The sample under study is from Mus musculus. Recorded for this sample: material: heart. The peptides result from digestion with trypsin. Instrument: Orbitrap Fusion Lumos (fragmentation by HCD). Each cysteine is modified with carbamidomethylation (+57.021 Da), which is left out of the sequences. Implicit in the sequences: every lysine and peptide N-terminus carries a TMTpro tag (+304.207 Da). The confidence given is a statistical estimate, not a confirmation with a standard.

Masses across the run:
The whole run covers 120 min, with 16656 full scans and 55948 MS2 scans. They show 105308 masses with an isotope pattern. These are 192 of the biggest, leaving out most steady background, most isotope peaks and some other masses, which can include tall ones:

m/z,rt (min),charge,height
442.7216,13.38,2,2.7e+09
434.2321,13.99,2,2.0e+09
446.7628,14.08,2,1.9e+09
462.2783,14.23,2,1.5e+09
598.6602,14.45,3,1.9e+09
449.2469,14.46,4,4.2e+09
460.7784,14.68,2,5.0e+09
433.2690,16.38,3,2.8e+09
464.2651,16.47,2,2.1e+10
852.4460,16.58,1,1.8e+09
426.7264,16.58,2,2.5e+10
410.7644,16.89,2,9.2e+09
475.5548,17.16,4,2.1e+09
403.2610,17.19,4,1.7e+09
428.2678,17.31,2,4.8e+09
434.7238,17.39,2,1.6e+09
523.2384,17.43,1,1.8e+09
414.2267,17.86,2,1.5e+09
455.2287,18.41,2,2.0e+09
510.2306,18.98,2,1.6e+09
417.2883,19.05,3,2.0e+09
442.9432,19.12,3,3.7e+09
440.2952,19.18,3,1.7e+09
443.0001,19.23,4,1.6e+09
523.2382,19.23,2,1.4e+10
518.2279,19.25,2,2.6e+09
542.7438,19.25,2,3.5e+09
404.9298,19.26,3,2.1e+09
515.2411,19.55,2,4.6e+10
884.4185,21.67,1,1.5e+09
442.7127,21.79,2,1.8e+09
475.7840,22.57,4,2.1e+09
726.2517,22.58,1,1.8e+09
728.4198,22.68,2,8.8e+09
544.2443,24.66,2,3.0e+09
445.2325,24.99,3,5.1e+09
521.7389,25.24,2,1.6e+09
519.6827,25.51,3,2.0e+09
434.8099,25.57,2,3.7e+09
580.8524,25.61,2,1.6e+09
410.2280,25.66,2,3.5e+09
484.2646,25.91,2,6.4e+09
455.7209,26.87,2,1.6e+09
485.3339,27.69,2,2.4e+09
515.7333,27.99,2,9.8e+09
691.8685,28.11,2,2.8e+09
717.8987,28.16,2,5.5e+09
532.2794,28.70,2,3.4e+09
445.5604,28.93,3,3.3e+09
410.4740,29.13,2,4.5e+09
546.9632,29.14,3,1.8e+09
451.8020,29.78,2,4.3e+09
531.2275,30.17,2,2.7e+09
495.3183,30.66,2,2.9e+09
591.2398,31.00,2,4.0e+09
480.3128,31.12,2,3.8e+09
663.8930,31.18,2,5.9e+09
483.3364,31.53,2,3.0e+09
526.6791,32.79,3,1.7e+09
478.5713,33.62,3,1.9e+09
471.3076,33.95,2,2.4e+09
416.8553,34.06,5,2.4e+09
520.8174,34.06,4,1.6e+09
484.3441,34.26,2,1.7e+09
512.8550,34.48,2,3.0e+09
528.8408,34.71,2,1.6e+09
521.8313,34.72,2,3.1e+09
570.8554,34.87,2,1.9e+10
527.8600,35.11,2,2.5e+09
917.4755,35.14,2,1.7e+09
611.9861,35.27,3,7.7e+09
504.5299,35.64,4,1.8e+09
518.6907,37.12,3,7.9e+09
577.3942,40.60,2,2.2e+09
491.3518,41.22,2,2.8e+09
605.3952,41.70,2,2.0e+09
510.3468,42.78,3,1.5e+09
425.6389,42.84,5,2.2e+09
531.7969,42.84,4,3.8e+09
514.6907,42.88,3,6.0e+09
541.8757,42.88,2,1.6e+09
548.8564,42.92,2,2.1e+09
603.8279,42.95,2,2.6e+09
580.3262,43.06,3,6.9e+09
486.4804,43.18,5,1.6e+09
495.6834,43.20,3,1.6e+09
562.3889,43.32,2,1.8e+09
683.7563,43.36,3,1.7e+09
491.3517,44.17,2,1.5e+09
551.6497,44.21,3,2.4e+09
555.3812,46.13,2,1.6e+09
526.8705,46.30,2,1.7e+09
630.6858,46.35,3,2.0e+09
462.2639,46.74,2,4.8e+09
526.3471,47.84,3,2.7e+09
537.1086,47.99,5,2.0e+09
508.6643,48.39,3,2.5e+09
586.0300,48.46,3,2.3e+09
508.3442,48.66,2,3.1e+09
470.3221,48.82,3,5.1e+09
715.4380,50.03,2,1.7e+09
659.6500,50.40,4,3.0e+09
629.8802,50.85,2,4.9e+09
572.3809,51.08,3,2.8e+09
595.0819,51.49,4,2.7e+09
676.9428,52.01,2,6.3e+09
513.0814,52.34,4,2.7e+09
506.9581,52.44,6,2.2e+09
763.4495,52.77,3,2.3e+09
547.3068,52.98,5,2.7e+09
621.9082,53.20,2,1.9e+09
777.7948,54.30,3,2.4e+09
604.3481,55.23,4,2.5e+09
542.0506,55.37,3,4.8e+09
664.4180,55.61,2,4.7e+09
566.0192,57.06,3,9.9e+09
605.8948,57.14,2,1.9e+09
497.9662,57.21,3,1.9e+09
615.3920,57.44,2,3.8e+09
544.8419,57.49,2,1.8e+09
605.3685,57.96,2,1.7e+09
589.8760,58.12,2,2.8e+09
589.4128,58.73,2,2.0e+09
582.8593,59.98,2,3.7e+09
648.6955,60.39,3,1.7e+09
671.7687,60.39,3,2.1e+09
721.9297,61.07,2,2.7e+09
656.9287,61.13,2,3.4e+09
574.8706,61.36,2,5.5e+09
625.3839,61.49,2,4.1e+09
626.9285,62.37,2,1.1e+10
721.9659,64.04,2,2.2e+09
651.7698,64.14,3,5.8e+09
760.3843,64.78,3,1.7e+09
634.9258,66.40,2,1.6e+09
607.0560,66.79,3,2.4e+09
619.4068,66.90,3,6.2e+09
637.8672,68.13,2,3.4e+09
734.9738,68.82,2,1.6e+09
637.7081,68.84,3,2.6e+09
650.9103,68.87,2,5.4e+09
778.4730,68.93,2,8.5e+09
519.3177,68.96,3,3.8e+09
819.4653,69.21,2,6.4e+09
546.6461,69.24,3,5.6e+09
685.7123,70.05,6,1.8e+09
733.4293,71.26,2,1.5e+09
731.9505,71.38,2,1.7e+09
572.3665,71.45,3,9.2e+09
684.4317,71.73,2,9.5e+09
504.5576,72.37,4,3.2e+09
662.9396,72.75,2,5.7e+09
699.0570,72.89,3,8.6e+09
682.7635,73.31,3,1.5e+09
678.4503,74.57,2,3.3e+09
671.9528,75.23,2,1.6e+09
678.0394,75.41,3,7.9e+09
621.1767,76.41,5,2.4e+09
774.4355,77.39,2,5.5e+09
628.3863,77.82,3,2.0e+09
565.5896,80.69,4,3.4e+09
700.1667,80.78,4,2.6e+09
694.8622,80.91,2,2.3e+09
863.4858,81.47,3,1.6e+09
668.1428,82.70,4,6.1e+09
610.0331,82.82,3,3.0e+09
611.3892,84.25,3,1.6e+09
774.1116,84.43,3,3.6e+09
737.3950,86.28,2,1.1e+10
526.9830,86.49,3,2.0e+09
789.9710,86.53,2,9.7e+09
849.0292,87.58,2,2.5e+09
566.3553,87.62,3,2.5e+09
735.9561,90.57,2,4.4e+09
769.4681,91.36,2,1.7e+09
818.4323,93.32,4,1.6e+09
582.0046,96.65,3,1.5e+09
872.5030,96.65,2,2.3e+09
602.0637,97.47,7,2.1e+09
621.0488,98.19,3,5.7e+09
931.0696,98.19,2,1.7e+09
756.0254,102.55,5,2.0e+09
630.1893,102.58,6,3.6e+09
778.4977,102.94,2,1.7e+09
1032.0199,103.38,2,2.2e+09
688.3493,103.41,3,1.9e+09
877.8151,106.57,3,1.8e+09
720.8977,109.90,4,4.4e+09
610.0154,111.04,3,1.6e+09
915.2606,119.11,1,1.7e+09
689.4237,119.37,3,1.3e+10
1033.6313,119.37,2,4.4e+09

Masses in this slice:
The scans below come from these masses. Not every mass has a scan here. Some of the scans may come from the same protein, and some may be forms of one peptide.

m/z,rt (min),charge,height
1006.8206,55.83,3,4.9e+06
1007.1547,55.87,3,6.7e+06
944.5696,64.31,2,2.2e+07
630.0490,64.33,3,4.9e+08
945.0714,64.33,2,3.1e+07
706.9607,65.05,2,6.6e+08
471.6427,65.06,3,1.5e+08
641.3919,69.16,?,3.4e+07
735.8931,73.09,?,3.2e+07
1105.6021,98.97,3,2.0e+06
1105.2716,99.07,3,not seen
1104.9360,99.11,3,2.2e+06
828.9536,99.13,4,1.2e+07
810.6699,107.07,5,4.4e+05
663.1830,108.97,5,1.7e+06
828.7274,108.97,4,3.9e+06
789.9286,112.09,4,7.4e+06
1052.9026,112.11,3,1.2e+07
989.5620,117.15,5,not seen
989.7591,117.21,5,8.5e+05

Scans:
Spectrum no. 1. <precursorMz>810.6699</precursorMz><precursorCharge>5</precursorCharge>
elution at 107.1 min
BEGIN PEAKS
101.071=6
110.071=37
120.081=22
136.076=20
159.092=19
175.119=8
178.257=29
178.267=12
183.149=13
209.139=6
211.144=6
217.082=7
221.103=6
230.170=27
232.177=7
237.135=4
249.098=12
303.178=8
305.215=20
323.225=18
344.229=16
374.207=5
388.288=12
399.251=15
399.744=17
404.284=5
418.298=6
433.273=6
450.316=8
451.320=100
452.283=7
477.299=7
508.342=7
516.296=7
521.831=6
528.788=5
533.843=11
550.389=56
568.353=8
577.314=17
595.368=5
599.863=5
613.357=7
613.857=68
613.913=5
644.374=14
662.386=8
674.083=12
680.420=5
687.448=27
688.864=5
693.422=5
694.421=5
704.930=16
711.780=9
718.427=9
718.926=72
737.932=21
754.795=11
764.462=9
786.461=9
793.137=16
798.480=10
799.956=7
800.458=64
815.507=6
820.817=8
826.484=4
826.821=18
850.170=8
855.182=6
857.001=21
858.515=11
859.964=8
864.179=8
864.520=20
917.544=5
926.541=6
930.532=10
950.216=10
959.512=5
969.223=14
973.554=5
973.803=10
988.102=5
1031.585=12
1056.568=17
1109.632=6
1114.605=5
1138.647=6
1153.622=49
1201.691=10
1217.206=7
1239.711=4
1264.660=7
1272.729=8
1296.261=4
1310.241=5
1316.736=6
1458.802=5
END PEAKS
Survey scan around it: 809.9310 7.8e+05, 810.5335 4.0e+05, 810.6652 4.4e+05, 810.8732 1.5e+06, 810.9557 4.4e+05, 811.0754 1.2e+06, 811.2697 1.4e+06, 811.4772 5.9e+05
Rank 1: FGTKFGLDLKLEDTLWAGLTDQHVK, 99%
Assigned peaks: 101.071 imm Q, 110.071 imm H, 120.081 imm F, 159.092 imm W, 305.215 cleaved tag, 344.229 y3^2, 399.744 y4-NH3^2, 451.320 y1, 452.283 b1, 516.296 y6^2, 521.831 b4^2, 550.389 y2, 595.368 b5^2, 674.083 b10^3, 680.420 b7^2, 687.448 y3, 711.780 b11^3, 737.932 b8^2, 754.795 b12^3, 793.137 b13^3, 798.480 y4-NH3, 815.507 y4, 826.821 b14^3, 864.520 b15^3, 926.541 b16^3, 930.532 y5, 950.216 b17^3, 969.223 b18^3, 1031.585 y6, 1201.691 y8, 1239.711 b14^2, 1272.729 y9, 1296.261 b15^2, 1458.802 y10

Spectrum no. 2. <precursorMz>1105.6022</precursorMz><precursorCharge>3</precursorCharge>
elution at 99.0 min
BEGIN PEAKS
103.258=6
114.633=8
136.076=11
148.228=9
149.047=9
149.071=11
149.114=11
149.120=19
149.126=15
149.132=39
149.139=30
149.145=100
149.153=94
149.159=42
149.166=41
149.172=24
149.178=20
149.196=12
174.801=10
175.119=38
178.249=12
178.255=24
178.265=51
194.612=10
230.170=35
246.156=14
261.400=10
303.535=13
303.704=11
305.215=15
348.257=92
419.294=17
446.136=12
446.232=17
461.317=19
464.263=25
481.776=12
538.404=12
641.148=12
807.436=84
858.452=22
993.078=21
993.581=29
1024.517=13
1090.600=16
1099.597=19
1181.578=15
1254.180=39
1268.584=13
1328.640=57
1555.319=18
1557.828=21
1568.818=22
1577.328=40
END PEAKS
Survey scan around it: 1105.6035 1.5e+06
Rank 1: RTPFGAYGGLLKDFSATDLTEFAAR as its M+2 isotope, 90%
Assigned peaks: 136.076 imm Y, 175.119 y1, 246.156 y2, 305.215 cleaved tag, 461.317 b1, 464.263 y4, 807.436 y7, 993.078 b13^2, 993.581 b13^2 iso1, 1099.597 y18-H2O^2, 1181.578 y11, 1328.640 y12

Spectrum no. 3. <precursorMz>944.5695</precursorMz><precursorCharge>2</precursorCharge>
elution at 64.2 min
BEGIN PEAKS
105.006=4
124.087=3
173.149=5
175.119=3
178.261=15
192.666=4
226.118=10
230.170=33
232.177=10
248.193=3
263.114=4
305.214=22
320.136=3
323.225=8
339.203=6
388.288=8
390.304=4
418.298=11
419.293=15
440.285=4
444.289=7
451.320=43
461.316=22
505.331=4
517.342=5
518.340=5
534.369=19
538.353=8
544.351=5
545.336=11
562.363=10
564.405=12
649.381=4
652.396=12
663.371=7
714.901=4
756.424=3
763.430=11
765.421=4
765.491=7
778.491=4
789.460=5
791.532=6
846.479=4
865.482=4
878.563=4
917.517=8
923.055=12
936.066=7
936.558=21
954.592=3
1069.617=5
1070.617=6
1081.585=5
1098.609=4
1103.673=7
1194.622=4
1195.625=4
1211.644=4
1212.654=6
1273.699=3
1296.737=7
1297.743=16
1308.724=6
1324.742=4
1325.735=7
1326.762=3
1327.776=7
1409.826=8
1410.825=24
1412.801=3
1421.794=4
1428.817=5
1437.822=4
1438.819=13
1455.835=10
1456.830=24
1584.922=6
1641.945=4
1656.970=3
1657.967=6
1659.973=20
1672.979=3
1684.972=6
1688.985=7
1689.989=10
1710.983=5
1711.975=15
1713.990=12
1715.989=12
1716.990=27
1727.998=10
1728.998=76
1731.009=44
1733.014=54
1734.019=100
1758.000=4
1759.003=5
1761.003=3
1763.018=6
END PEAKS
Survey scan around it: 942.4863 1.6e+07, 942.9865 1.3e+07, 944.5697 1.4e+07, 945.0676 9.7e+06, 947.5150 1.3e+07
Rank 1: RTPFGAYGGLLK, 99%
Assigned peaks: 305.214 cleaved tag, 451.320 y1, 461.316 b1, 534.369 a2, 544.351 b2-H2O, 545.336 b2-NH3, 562.363 b2, 564.405 y2, 789.460 b4-NH3, 791.532 y5, 846.479 b5-NH3, 917.517 b6-NH3, 936.066 prec-NH3^2, 954.592 y6, 1194.622 b9-NH3, 1195.625 b9-NH3 iso1, 1211.644 b9, 1212.654 b9 iso1, 1296.737 a10, 1324.742 b10, 1326.762 y10, 1409.826 y11-H2O, 1437.822 b11

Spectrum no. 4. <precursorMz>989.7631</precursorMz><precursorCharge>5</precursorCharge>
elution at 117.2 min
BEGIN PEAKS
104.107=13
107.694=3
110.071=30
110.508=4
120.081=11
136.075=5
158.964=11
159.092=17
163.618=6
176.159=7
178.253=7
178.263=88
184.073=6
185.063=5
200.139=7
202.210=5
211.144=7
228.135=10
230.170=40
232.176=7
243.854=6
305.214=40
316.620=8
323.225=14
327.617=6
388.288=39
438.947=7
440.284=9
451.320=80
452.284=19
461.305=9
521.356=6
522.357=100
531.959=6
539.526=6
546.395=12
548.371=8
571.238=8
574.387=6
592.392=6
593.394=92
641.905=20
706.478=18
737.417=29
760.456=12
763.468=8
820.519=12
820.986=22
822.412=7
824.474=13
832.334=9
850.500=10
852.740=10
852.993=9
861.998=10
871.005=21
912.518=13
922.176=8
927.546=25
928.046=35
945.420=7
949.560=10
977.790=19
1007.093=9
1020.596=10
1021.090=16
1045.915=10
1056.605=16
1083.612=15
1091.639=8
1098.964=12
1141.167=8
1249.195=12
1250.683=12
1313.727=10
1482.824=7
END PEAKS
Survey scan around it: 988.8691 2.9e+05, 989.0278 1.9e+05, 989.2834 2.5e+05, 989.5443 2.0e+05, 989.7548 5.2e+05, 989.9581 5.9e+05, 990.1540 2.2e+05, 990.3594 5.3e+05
Rank 1: FGLDLKLEDTLWAGLTDQHVKLPMGMTAENLAAK as its M+1 isotope, 85%; alternatively anything else, 15%
Assigned peaks: 110.071 imm H, 120.081 imm F, 159.092 imm W, 200.139 internal NL-CO, 211.144 internal LP, 228.135 internal NL, 305.214 cleaved tag, 451.320 y1, 452.284 b1, 522.357 y2, 546.395 internal LK, 593.394 y3, 641.905 b6^2, 706.478 y4, 737.417 b4, 820.519 y5, 850.500 b5, 861.998 b10-H2O^2, 871.005 b10^2, 927.546 b11^2, 928.046 b11^2 iso1, 949.560 y6, 1020.596 y7, 1091.639 y15^2, 1141.167 b15^2, 1249.195 b17^2

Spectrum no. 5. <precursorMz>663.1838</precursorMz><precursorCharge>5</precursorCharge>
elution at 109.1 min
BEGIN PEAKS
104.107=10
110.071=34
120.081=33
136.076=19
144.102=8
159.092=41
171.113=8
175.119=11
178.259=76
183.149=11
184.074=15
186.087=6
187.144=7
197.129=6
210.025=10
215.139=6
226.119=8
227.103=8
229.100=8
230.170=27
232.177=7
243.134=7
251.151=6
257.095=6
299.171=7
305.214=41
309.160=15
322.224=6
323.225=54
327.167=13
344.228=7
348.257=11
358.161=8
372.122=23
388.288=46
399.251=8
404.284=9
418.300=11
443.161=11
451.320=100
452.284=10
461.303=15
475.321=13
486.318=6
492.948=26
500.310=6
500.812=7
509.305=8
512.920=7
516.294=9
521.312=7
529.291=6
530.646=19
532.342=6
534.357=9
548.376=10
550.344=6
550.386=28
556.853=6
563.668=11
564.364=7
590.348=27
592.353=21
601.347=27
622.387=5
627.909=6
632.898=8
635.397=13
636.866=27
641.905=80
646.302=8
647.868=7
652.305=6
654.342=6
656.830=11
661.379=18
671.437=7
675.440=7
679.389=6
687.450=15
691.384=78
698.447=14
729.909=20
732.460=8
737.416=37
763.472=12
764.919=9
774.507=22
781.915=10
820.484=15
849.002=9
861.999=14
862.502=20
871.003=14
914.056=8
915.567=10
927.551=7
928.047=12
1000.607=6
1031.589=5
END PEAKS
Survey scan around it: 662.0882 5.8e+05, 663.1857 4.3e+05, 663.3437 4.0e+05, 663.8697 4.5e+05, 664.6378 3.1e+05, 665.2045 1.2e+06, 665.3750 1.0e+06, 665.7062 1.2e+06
Compared with scan 1, the neutral mass is about 737.43 Da lighter. Shared peaks include scan 1's b1, y1, y2, y3, y3^2, y6 and y6^2. Shifted by that mass, divided by the ion's charge: scan 1's b14^2 to 871.003 (b10^2 here), b15^2 to 927.551 (b11^2 here).
Rank 1: FGLDLKLEDTLWAGLTDQHVK, 99%
Assigned peaks: 110.071 imm H, 120.081 imm F, 159.092 imm W, 305.214 cleaved tag, 344.228 y3^2, 358.161 internal LED, 451.320 y1, 452.284 b1, 509.305 b2, 516.294 y6^2, 550.386 y2, 601.347 y8^2, 622.387 b3, 632.898 b6-H2O^2, 636.866 y9^2, 641.905 b6^2, 675.440 internal KLE, 687.450 y3, 698.447 b7^2, 729.909 y10^2, 737.416 b4, 774.507 internal LDLK, 820.484 b9^2, 861.999 b10-H2O^2, 862.502 b10-H2O^2 iso1, 871.003 b10^2, 927.551 b11^2, 928.047 b11^2 iso1, 1031.589 y6

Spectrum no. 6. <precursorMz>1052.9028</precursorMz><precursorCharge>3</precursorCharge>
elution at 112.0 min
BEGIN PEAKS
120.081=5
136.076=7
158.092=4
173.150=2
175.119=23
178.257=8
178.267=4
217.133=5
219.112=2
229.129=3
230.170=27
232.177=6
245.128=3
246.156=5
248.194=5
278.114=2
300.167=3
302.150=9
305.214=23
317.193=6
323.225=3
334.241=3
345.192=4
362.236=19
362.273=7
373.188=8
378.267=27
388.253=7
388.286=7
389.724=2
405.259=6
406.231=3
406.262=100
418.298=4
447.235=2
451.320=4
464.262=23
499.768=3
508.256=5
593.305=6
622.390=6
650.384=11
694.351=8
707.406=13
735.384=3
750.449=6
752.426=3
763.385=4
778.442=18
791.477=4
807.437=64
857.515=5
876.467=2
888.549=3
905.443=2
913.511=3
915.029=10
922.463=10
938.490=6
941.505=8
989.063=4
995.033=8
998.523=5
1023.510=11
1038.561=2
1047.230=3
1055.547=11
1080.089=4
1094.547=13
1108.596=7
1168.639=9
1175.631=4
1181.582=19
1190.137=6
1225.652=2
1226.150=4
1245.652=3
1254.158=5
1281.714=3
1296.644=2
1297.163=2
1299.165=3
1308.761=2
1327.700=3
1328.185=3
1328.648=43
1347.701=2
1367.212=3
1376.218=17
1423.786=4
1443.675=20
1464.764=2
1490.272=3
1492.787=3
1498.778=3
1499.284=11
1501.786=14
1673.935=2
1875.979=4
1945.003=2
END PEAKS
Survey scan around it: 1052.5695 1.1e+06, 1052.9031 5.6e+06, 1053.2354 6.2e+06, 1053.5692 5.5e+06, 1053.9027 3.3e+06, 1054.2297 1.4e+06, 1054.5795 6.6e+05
Rank 1: TPFGAYGGLLKDFSATDLTEFAAR, 99%
Assigned peaks: 120.081 imm F, 136.076 imm Y, 158.092 y1-NH3, 175.119 y1, 217.133 internal PF-CO, 219.112 internal FA, 229.129 y2-NH3, 245.128 internal PF, 246.156 y2, 278.114 internal YGG, 300.167 y3-NH3, 302.150 internal PFG, 305.214 cleaved tag, 317.193 y3, 373.188 internal PFGA, 378.267 a1, 406.262 b1, 447.235 y4-NH3, 464.262 y4, 593.305 y5, 622.390 a3, 650.384 b3, 694.351 y6, 707.406 b4, 750.449 a5, 778.442 b5, 807.437 y7, 857.515 b11^2, 905.443 y8-NH3, 913.511 a6, 915.029 b12^2, 922.463 y8, 938.490 y14^2, 941.505 b6, 995.033 y15^2, 998.523 b7, 1023.510 y9, 1047.230 prec-NH3^3, 1055.547 b8, 1080.089 y17^2, 1094.547 y10, 1108.596 y18^2, 1168.639 b9, 1175.631 b17^2, 1181.582 y11, 1190.137 y19^2, 1225.652 y20^2, 1226.150 y20^2 iso1, 1245.652 y21-NH3^2, 1254.158 y21^2, 1281.714 b10, 1327.700 y22^2, 1328.648 y12, 1367.212 y23-H2O^2, 1376.218 y23^2, 1443.675 y13, 1875.979 y14

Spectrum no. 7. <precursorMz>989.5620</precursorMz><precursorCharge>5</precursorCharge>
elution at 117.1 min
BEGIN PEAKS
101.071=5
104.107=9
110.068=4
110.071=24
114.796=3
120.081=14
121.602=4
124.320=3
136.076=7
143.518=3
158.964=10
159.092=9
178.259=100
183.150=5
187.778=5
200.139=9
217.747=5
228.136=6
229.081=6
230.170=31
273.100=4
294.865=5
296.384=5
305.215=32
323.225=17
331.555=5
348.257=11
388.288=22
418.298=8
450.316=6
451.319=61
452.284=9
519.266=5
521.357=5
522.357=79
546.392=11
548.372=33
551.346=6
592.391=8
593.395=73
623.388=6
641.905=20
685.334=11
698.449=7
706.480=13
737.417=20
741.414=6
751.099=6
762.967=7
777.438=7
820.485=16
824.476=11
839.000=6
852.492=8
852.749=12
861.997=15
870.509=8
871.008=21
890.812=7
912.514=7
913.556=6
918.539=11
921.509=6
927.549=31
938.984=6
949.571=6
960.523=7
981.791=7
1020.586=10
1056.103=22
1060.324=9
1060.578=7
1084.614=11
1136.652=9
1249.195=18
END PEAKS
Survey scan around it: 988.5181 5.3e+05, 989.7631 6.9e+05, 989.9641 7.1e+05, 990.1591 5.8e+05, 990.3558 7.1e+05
Against scan 5, this peptide measures about 1631.89 Da heavier. Shared peaks include scan 5's b1, b4, b6^2, b7^2, b9^2, b10^2, b11^2 and y1.
Rank 1: FGLDLKLEDTLWAGLTDQHVKLPMGMTAENLAAK, 99%
Assigned peaks: 101.071 imm Q, 110.071 imm H, 120.081 imm F, 159.092 imm W, 200.139 internal NL-CO, 228.136 internal NL, 305.215 cleaved tag, 451.319 y1, 452.284 b1, 522.357 y2, 546.392 internal LK, 593.395 y3, 641.905 b6^2, 698.449 b7^2, 706.480 y4, 737.417 b4, 762.967 b8^2, 820.485 b9^2, 861.997 b10-H2O^2, 871.008 b10^2, 918.539 b11-H2O^2, 921.509 b19^3, 927.549 b11^2, 949.571 y6, 1056.103 b13^2, 1084.614 b14^2, 1249.195 b17^2

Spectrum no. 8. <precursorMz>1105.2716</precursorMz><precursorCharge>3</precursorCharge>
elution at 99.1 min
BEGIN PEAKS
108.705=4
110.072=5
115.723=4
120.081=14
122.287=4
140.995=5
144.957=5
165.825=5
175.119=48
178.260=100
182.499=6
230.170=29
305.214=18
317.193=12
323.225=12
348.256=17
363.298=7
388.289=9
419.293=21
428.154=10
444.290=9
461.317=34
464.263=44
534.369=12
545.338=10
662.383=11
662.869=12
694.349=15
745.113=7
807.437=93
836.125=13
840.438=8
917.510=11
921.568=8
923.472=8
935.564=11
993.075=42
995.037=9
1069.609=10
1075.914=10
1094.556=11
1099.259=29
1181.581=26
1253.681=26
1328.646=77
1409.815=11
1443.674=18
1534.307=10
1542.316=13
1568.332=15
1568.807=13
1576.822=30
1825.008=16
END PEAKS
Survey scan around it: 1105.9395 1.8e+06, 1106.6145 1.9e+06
Rank 1: RTPFGAYGGLLKDFSATDLTEFAAR as its M+1 isotope, 99%
Assigned peaks: 120.081 imm F, 175.119 y1, 305.214 cleaved tag, 317.193 y3, 461.317 b1, 464.263 y4, 534.369 a2, 545.338 b2-NH3, 662.869 b10^2, 694.349 y6, 807.437 y7, 917.510 b6-NH3, 935.564 b12^2, 993.075 b13^2, 995.037 y15^2, 1094.556 y10, 1099.259 prec-NH3^3, 1181.581 y11, 1253.681 b18^2, 1328.646 y12, 1443.674 y13, 1534.307 b23^2

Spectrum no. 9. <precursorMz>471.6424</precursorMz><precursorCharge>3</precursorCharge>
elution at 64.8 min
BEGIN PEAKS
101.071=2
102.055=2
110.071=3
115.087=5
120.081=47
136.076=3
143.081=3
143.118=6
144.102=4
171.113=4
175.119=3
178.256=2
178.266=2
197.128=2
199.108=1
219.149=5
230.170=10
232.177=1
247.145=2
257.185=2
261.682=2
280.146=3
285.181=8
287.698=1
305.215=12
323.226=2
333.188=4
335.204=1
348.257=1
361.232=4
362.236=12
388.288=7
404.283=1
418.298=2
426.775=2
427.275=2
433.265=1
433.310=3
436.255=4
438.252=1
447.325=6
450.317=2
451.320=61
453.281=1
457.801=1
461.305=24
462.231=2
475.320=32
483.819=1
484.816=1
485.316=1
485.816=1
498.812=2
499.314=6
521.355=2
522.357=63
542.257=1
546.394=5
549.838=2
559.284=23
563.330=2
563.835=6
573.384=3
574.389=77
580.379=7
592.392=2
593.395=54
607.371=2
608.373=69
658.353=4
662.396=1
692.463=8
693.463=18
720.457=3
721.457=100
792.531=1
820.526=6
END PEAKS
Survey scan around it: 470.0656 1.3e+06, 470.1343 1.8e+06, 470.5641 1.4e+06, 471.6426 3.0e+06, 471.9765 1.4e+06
Rank 1: GVFIVAAK, 99%
Assigned peaks: 115.087 internal AA-CO, 120.081 imm F, 143.081 internal AA, 143.118 internal VA-CO, 171.113 internal VA, 219.149 internal VF-CO, 247.145 internal VF, 261.682 y2^2, 305.215 cleaved tag, 362.236 b1, 433.310 a2, 451.320 y1, 461.305 b2, 522.357 y2, 580.379 a3, 593.395 y3, 608.373 b3, 692.463 y4, 693.463 a4, 721.457 b4, 792.531 a5, 820.526 b5

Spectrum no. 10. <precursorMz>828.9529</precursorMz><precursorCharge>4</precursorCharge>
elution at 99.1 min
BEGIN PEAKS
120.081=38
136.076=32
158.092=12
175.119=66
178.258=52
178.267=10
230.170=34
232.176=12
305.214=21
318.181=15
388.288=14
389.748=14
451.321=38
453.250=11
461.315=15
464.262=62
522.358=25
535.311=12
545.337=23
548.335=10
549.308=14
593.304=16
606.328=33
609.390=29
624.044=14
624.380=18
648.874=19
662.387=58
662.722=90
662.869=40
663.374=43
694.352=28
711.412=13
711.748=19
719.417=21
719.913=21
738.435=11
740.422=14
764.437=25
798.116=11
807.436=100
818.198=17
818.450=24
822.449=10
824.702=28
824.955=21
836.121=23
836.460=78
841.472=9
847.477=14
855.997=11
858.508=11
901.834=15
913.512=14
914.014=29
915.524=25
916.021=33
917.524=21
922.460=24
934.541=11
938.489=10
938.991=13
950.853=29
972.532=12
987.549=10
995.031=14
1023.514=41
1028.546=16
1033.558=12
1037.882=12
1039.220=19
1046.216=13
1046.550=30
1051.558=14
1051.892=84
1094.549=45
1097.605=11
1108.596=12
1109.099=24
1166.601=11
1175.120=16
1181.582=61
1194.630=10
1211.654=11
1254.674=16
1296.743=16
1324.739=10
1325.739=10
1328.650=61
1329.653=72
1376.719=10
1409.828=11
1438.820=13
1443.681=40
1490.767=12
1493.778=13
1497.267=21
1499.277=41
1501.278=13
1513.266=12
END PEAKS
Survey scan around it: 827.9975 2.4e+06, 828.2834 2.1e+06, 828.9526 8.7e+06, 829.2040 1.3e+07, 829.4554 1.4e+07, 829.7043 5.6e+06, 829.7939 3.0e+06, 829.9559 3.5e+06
Relative to scan 6, this peptide measures about 156.10 Da heavier. Shared peaks include scan 6's y9, y10, y11, y12, y13, y14^2, y15^2 and y18^2. Shifted by that mass: that scan's b5 to 934.541 (b6 here), b6 to 1097.605 (b7 here), b8 to 1211.654 (b9 here), b9 to 1324.739 (b10 here).
Rank 1: RTPFGAYGGLLKDFSATDLTEFAAR, 99%
Assigned peaks: 120.081 imm F, 136.076 imm Y, 158.092 y1-NH3, 175.119 y1, 305.214 cleaved tag, 461.315 b1, 464.262 y4, 545.337 b2-NH3, 548.335 internal KD, 549.308 b7^2, 593.304 y5, 606.328 b9^2, 624.044 b12^3, 624.380 b12^3 iso1, 662.387 b13^3, 662.722 b13^3 iso1, 662.869 b10^2, 663.374 b10^2 iso1, 694.352 y6, 711.412 b14^3, 711.748 b14^3 iso1, 719.417 b11^2, 719.913 b11^2 iso1, 740.422 b15^3, 807.436 y7, 824.702 prec-NH3^4, 824.955 prec-NH3^4 iso1, 836.121 b18^3, 917.524 b6-NH3, 922.460 y8, 934.541 b6, 938.489 y14^2, 938.991 y14^2 iso1, 995.031 y15^2, 1023.514 y9, 1094.549 y10, 1097.605 b7, 1108.596 y18^2, 1109.099 y18^2 iso1, 1181.582 y11, 1194.630 b9-NH3, 1211.654 b9, 1296.743 a10, 1324.739 b10, 1325.739 b10 iso1, 1328.650 y12, 1329.653 y12 iso1, 1443.681 y13

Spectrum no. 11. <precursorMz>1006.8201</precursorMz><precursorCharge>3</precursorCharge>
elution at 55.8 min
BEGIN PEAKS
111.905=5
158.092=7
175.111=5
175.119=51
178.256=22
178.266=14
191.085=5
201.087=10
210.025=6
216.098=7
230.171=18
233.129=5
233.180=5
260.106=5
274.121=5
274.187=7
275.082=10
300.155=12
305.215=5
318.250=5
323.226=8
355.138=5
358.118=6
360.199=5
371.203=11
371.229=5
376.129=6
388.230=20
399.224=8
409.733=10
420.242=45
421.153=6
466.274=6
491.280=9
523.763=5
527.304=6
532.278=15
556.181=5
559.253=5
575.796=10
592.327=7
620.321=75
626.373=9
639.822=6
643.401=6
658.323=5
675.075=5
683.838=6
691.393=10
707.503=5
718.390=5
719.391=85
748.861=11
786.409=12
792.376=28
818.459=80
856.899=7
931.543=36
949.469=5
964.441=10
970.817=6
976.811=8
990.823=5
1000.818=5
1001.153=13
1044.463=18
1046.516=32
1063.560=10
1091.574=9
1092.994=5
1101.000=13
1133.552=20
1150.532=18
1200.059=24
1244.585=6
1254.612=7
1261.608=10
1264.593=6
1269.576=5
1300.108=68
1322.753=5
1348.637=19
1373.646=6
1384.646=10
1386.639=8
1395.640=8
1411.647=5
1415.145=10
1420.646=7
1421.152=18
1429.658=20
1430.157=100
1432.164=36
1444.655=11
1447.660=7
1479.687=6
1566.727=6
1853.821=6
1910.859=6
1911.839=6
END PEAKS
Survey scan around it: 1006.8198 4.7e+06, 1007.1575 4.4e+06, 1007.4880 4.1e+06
Rank 1: DAEVVLCGGTESMSQSPYCVRNVR, 99%
Assigned peaks: 158.092 y1-NH3, 175.119 y1, 201.087 internal AE, 216.098 internal SQ, 260.106 internal CV, 274.121 internal LC, 274.187 y2, 275.082 internal CGG, 300.155 internal AEV, 305.215 cleaved tag, 371.203 y3-NH3, 376.129 internal CGGT, 388.230 y3, 399.224 internal AEVV, 420.242 b1, 421.153 internal PYC, 491.280 b2, 523.763 y8-NH3^2, 527.304 y4-NH3, 532.278 y8^2, 575.796 y9^2, 592.327 a3, 620.321 b3, 626.373 y5-NH3, 639.822 y10^2, 643.401 y5, 691.393 a4, 719.391 b4, 748.861 y12^2, 786.409 y6-NH3, 792.376 y13^2, 818.459 b5, 856.899 y14^2, 931.543 b6, 949.469 y7-NH3, 964.441 y17^2, 1000.818 prec-H2O^3, 1001.153 prec-NH3^3, 1044.463 y18^2, 1046.516 y8-NH3, 1091.574 b7, 1101.000 y19^2, 1133.552 y9-NH3, 1150.532 y20^2, 1200.059 y21^2, 1261.608 y10-NH3, 1264.593 y22^2, 1300.108 y23^2, 1348.637 y11-NH3, 1479.687 y12-NH3, 1566.727 y13-NH3, 1853.821 y16-NH3, 1910.859 y17-NH3

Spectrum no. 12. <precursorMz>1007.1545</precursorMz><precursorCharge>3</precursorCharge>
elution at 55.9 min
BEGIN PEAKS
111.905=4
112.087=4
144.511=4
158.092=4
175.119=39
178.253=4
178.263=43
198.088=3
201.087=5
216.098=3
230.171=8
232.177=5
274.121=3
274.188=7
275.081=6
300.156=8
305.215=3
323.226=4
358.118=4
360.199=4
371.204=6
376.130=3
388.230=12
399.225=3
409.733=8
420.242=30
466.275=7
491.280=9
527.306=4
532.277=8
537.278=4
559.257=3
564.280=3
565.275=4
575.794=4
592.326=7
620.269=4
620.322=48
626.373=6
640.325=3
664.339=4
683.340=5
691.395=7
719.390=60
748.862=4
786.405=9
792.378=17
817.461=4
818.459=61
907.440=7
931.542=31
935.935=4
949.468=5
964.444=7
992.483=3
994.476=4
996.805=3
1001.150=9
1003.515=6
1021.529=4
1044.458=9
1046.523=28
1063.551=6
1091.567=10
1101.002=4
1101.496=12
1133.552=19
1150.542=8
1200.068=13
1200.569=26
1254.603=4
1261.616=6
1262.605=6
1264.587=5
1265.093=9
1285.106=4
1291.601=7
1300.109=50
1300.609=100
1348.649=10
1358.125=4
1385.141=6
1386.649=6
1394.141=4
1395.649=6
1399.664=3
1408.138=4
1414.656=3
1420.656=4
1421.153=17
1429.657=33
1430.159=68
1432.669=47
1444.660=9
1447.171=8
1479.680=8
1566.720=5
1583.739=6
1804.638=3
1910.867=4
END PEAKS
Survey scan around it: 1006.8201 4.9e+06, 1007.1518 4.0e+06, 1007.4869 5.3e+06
Rank 1: DAEVVLCGGTESMSQSPYCVRNVR as its M+1 isotope, 99%
Assigned peaks: 112.087 imm R-NH3, 158.092 y1-NH3, 175.119 y1, 198.088 internal SQ-H2O, 201.087 internal AE, 216.098 internal SQ, 274.121 internal LC, 274.188 y2, 275.081 internal CGG, 300.156 internal AEV, 305.215 cleaved tag, 371.204 y3-NH3, 376.130 internal CGGT, 388.230 y3, 399.225 internal AEVV, 420.242 b1, 491.280 b2, 527.306 y4-NH3, 532.277 y8^2, 575.794 y9^2, 592.326 a3, 620.322 b3, 626.373 y5-NH3, 683.340 y11^2, 691.395 a4, 719.390 b4, 748.862 y12^2, 786.405 y6-NH3, 792.378 y13^2, 818.459 b5, 931.542 b6, 935.935 y16^2, 949.468 y7-NH3, 964.444 y17^2, 1001.150 prec-NH3^3, 1044.458 y18^2, 1046.523 y8-NH3, 1063.551 y8, 1091.567 b7, 1101.002 y19^2, 1101.496 y19^2 iso1, 1133.552 y9-NH3, 1150.542 y20^2, 1200.068 y21^2, 1200.569 y21^2 iso1, 1261.616 y10-NH3, 1264.587 y22^2, 1265.093 y22^2 iso1, 1291.601 y23-NH3^2, 1300.109 y23^2, 1300.609 y23^2 iso1, 1348.649 y11-NH3, 1479.680 y12-NH3, 1566.720 y13-NH3, 1583.739 y13, 1910.867 y17-NH3

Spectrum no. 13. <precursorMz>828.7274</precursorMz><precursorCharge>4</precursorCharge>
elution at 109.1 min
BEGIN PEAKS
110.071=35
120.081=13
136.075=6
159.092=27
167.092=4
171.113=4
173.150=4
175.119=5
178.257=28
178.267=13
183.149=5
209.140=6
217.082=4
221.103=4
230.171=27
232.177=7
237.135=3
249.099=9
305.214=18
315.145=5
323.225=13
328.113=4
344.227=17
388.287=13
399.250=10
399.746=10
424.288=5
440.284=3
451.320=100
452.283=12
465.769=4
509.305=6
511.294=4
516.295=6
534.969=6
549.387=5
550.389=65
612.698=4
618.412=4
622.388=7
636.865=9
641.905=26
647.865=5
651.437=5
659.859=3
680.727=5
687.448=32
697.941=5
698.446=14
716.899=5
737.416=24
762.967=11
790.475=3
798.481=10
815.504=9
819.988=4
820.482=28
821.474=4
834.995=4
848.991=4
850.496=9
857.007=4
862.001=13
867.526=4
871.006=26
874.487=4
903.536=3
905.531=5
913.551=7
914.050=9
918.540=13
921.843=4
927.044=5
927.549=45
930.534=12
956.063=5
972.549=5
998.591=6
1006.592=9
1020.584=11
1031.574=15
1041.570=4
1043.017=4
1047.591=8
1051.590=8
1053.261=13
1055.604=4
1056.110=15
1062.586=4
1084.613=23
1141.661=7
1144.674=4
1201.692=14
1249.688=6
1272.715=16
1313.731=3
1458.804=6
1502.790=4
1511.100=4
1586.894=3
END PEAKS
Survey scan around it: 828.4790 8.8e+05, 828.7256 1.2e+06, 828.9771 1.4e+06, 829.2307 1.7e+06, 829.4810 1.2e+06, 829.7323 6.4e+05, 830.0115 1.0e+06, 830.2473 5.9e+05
The same neutral mass as scan 5, in a different charge state and at about the same time. Shared peaks include that scan's b11^2, y1, y2, y3, y3^2, y6, y6^2 and y9^2.
Rank 1: FGLDLKLEDTLWAGLTDQHVK, 99%
Assigned peaks: 110.071 imm H, 120.081 imm F, 159.092 imm W, 171.113 internal GL, 209.140 internal HV-CO, 217.082 internal DT, 237.135 internal HV, 305.214 cleaved tag, 315.145 internal WAG, 344.227 y3^2, 399.746 y4-NH3^2, 424.288 a1, 451.320 y1, 452.283 b1, 465.769 y5^2, 509.305 b2, 516.295 y6^2, 550.389 y2, 622.388 b3, 636.865 y9^2, 641.905 b6^2, 687.448 y3, 698.446 b7^2, 737.416 b4, 762.967 b8^2, 798.481 y4-NH3, 815.504 y4, 820.482 b9^2, 821.474 y16^3, 850.496 b5, 862.001 b10-H2O^2, 871.006 b10^2, 918.540 b11-H2O^2, 927.549 b11^2, 930.534 y5, 1020.584 b12^2, 1031.574 y6, 1047.591 b13-NH3^2, 1056.110 b13^2, 1084.613 b14^2, 1144.674 y7, 1201.692 y8, 1272.715 y9, 1458.804 y10

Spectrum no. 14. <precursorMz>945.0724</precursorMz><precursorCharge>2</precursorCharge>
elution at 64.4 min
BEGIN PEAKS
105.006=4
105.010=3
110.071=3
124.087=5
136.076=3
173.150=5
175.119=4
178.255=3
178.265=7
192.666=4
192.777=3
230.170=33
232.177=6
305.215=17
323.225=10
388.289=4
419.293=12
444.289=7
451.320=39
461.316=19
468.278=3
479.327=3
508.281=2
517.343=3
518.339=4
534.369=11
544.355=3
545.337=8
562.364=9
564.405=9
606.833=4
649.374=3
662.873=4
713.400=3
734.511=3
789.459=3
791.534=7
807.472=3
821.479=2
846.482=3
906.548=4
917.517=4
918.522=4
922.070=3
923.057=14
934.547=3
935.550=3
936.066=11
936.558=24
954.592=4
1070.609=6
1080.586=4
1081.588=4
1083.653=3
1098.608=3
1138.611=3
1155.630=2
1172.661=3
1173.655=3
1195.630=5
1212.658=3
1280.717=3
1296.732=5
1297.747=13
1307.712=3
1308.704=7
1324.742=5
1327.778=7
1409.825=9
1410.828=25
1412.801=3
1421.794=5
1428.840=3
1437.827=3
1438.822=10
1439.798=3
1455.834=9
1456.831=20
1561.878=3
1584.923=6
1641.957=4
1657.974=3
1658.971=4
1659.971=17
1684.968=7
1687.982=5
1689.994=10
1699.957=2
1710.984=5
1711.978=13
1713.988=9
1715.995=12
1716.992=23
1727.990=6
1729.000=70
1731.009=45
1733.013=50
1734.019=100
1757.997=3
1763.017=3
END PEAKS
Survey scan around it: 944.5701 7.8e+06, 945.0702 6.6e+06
Rank 1: RTPFGAYGGLLK as its M+1 isotope, 99%
Assigned peaks: 136.076 imm Y, 305.215 cleaved tag, 451.320 y1, 461.316 b1, 534.369 a2, 544.355 b2-H2O, 545.337 b2-NH3, 562.364 b2, 564.405 y2, 662.873 b10^2, 734.511 y4, 789.459 b4-NH3, 791.534 y5, 846.482 b5-NH3, 906.548 a6, 917.517 b6-NH3, 918.522 b6-NH3 iso1, 934.547 b6, 935.550 b6 iso1, 936.066 prec-NH3^2, 954.592 y6, 1080.586 b7-NH3, 1081.588 b7-NH3 iso1, 1307.712 b10-NH3, 1308.704 b10-NH3 iso1, 1324.742 b10, 1409.825 y11-H2O, 1410.828 y11-H2O iso1, 1437.827 b11, 1438.822 b11 iso1

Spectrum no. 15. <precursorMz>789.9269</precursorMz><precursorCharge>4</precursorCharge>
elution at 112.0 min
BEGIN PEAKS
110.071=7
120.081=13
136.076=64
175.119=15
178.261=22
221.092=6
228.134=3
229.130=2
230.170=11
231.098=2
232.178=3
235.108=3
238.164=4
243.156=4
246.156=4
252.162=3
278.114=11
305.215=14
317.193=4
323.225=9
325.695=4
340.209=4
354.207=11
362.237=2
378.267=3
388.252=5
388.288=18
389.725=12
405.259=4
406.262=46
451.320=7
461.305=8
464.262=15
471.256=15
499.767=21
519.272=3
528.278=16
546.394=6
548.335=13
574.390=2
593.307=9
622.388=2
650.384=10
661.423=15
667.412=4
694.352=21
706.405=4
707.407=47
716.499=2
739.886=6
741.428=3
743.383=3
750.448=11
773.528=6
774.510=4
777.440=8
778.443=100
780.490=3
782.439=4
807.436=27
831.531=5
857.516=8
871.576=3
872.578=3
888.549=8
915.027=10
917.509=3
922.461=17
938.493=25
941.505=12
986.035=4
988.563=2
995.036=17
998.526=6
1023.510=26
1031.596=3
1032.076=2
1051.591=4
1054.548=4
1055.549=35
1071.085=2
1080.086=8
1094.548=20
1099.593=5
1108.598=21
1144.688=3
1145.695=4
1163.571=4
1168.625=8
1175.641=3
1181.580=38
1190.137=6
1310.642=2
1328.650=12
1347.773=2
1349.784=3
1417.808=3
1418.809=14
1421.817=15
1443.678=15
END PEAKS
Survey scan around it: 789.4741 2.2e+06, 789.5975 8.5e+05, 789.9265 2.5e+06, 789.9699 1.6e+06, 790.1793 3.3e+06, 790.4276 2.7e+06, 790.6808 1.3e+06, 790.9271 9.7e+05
The same neutral mass as scan 6, at another charge and at about the same time. Shared peaks include scan 6's y11, y12, y13, y14^2, y15^2, y17^2, y18^2 and y19^2.
Rank 1: TPFGAYGGLLKDFSATDLTEFAAR, 99%
Assigned peaks: 120.081 imm F, 136.076 imm Y, 175.119 y1, 221.092 internal YG, 228.134 internal GGL, 229.130 y2-NH3, 231.098 internal TE, 235.108 internal AY, 246.156 y2, 278.114 internal YGG, 305.215 cleaved tag, 317.193 y3, 378.267 a1, 406.262 b1, 464.262 y4, 546.394 internal LK, 548.335 internal KD, 593.307 y5, 622.388 a3, 650.384 b3, 661.423 internal LKD, 694.352 y6, 707.407 b4, 716.499 internal GLLK, 750.448 a5, 774.510 internal LLKD, 778.443 b5, 782.439 internal KDFS, 807.436 y7, 857.516 b11^2, 915.027 b12^2, 922.461 y8, 938.493 y14^2, 941.505 b6, 986.035 y15-H2O^2, 988.563 b13^2, 995.036 y15^2, 998.526 b7, 1023.510 y9, 1032.076 b14^2, 1055.549 b8, 1071.085 y17-H2O^2, 1080.086 y17^2, 1094.548 y10, 1099.593 y18-H2O^2, 1108.598 y18^2, 1163.571 y11-H2O, 1168.625 b9, 1175.641 b17^2, 1181.580 y11, 1190.137 y19^2, 1310.642 y12-H2O, 1328.650 y12, 1443.678 y13

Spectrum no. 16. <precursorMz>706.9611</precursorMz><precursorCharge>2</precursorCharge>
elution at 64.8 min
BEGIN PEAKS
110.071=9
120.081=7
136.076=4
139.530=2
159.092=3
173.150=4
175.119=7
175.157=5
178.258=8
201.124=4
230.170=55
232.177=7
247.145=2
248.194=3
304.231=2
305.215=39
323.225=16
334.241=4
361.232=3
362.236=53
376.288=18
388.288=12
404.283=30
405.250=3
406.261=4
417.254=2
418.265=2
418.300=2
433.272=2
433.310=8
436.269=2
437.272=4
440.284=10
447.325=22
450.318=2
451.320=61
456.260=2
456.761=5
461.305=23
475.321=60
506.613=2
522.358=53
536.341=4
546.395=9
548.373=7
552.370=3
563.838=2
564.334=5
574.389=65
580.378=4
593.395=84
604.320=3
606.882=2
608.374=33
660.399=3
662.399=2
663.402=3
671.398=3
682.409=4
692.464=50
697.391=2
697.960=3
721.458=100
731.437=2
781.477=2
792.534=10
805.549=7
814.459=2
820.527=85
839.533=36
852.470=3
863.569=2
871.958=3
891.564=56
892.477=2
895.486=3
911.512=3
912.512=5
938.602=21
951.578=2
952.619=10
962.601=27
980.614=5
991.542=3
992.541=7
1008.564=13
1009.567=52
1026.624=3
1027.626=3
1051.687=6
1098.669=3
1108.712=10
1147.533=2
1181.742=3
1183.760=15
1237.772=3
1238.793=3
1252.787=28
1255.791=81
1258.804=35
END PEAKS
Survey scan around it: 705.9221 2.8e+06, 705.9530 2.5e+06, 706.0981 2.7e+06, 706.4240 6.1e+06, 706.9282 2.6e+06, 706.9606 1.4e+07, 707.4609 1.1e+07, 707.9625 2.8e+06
Same neutral mass as scan 9, at another charge and at about the same time. Recurring here: that scan's b2, b3, b4, b5, y1, y2, y3 and y4.
Rank 1: GVFIVAAK, 99%
Assigned peaks: 120.081 imm F, 247.145 internal VF, 305.215 cleaved tag, 334.241 a1, 362.236 b1, 433.310 a2, 451.320 y1, 461.305 b2, 522.358 y2, 580.378 a3, 593.395 y3, 608.374 b3, 692.464 y4, 697.960 prec-H2O^2, 721.458 b4, 792.534 a5, 805.549 y5, 820.527 b5, 863.569 a6, 891.564 b6, 952.619 y6, 962.601 b7, 1051.687 y7

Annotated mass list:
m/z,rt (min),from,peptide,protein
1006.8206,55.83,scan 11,DAEVVLCGGTESMSQSPYCVRNVR,Acaa2
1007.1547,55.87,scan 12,DAEVVLCGGTESMSQSPYCVRNVR as its M+1 isotope,Acaa2
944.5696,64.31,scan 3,RTPFGAYGGLLK,Acaa2
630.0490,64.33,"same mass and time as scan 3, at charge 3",RTPFGAYGGLLK,Acaa2
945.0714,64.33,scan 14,RTPFGAYGGLLK as its M+1 isotope,Acaa2
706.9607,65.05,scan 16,GVFIVAAK,Acaa2
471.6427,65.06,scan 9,GVFIVAAK,Acaa2
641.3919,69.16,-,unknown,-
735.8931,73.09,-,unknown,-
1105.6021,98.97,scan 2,RTPFGAYGGLLKDFSATDLTEFAAR as its M+2 isotope,Acaa2
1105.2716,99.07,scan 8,RTPFGAYGGLLKDFSATDLTEFAAR as its M+1 isotope,Acaa2
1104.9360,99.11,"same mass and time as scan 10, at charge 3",RTPFGAYGGLLKDFSATDLTEFAAR,Acaa2
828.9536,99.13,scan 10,RTPFGAYGGLLKDFSATDLTEFAAR,Acaa2
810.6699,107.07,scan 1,FGTKFGLDLKLEDTLWAGLTDQHVK,Acaa2
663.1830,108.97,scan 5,FGLDLKLEDTLWAGLTDQHVK,Acaa2
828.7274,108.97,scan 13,FGLDLKLEDTLWAGLTDQHVK,Acaa2
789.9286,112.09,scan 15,TPFGAYGGLLKDFSATDLTEFAAR,Acaa2
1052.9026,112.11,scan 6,TPFGAYGGLLKDFSATDLTEFAAR,Acaa2
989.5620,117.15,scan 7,FGLDLKLEDTLWAGLTDQHVKLPMGMTAENLAAK,Acaa2
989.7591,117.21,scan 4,FGLDLKLEDTLWAGLTDQHVKLPMGMTAENLAAK as its M+1 isotope,Acaa2

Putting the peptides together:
- Scans 1, 2, 3, 4, 5, 6, 7, 8, 9, 10, 11, 12, 13, 14, 15 and 16: 8 peptides of 3-ketoacyl-CoA thiolase, mitochondrial (Acaa2, Q8BWT1). These scans cover residues 6-38 and 110-171 of its 397 residues.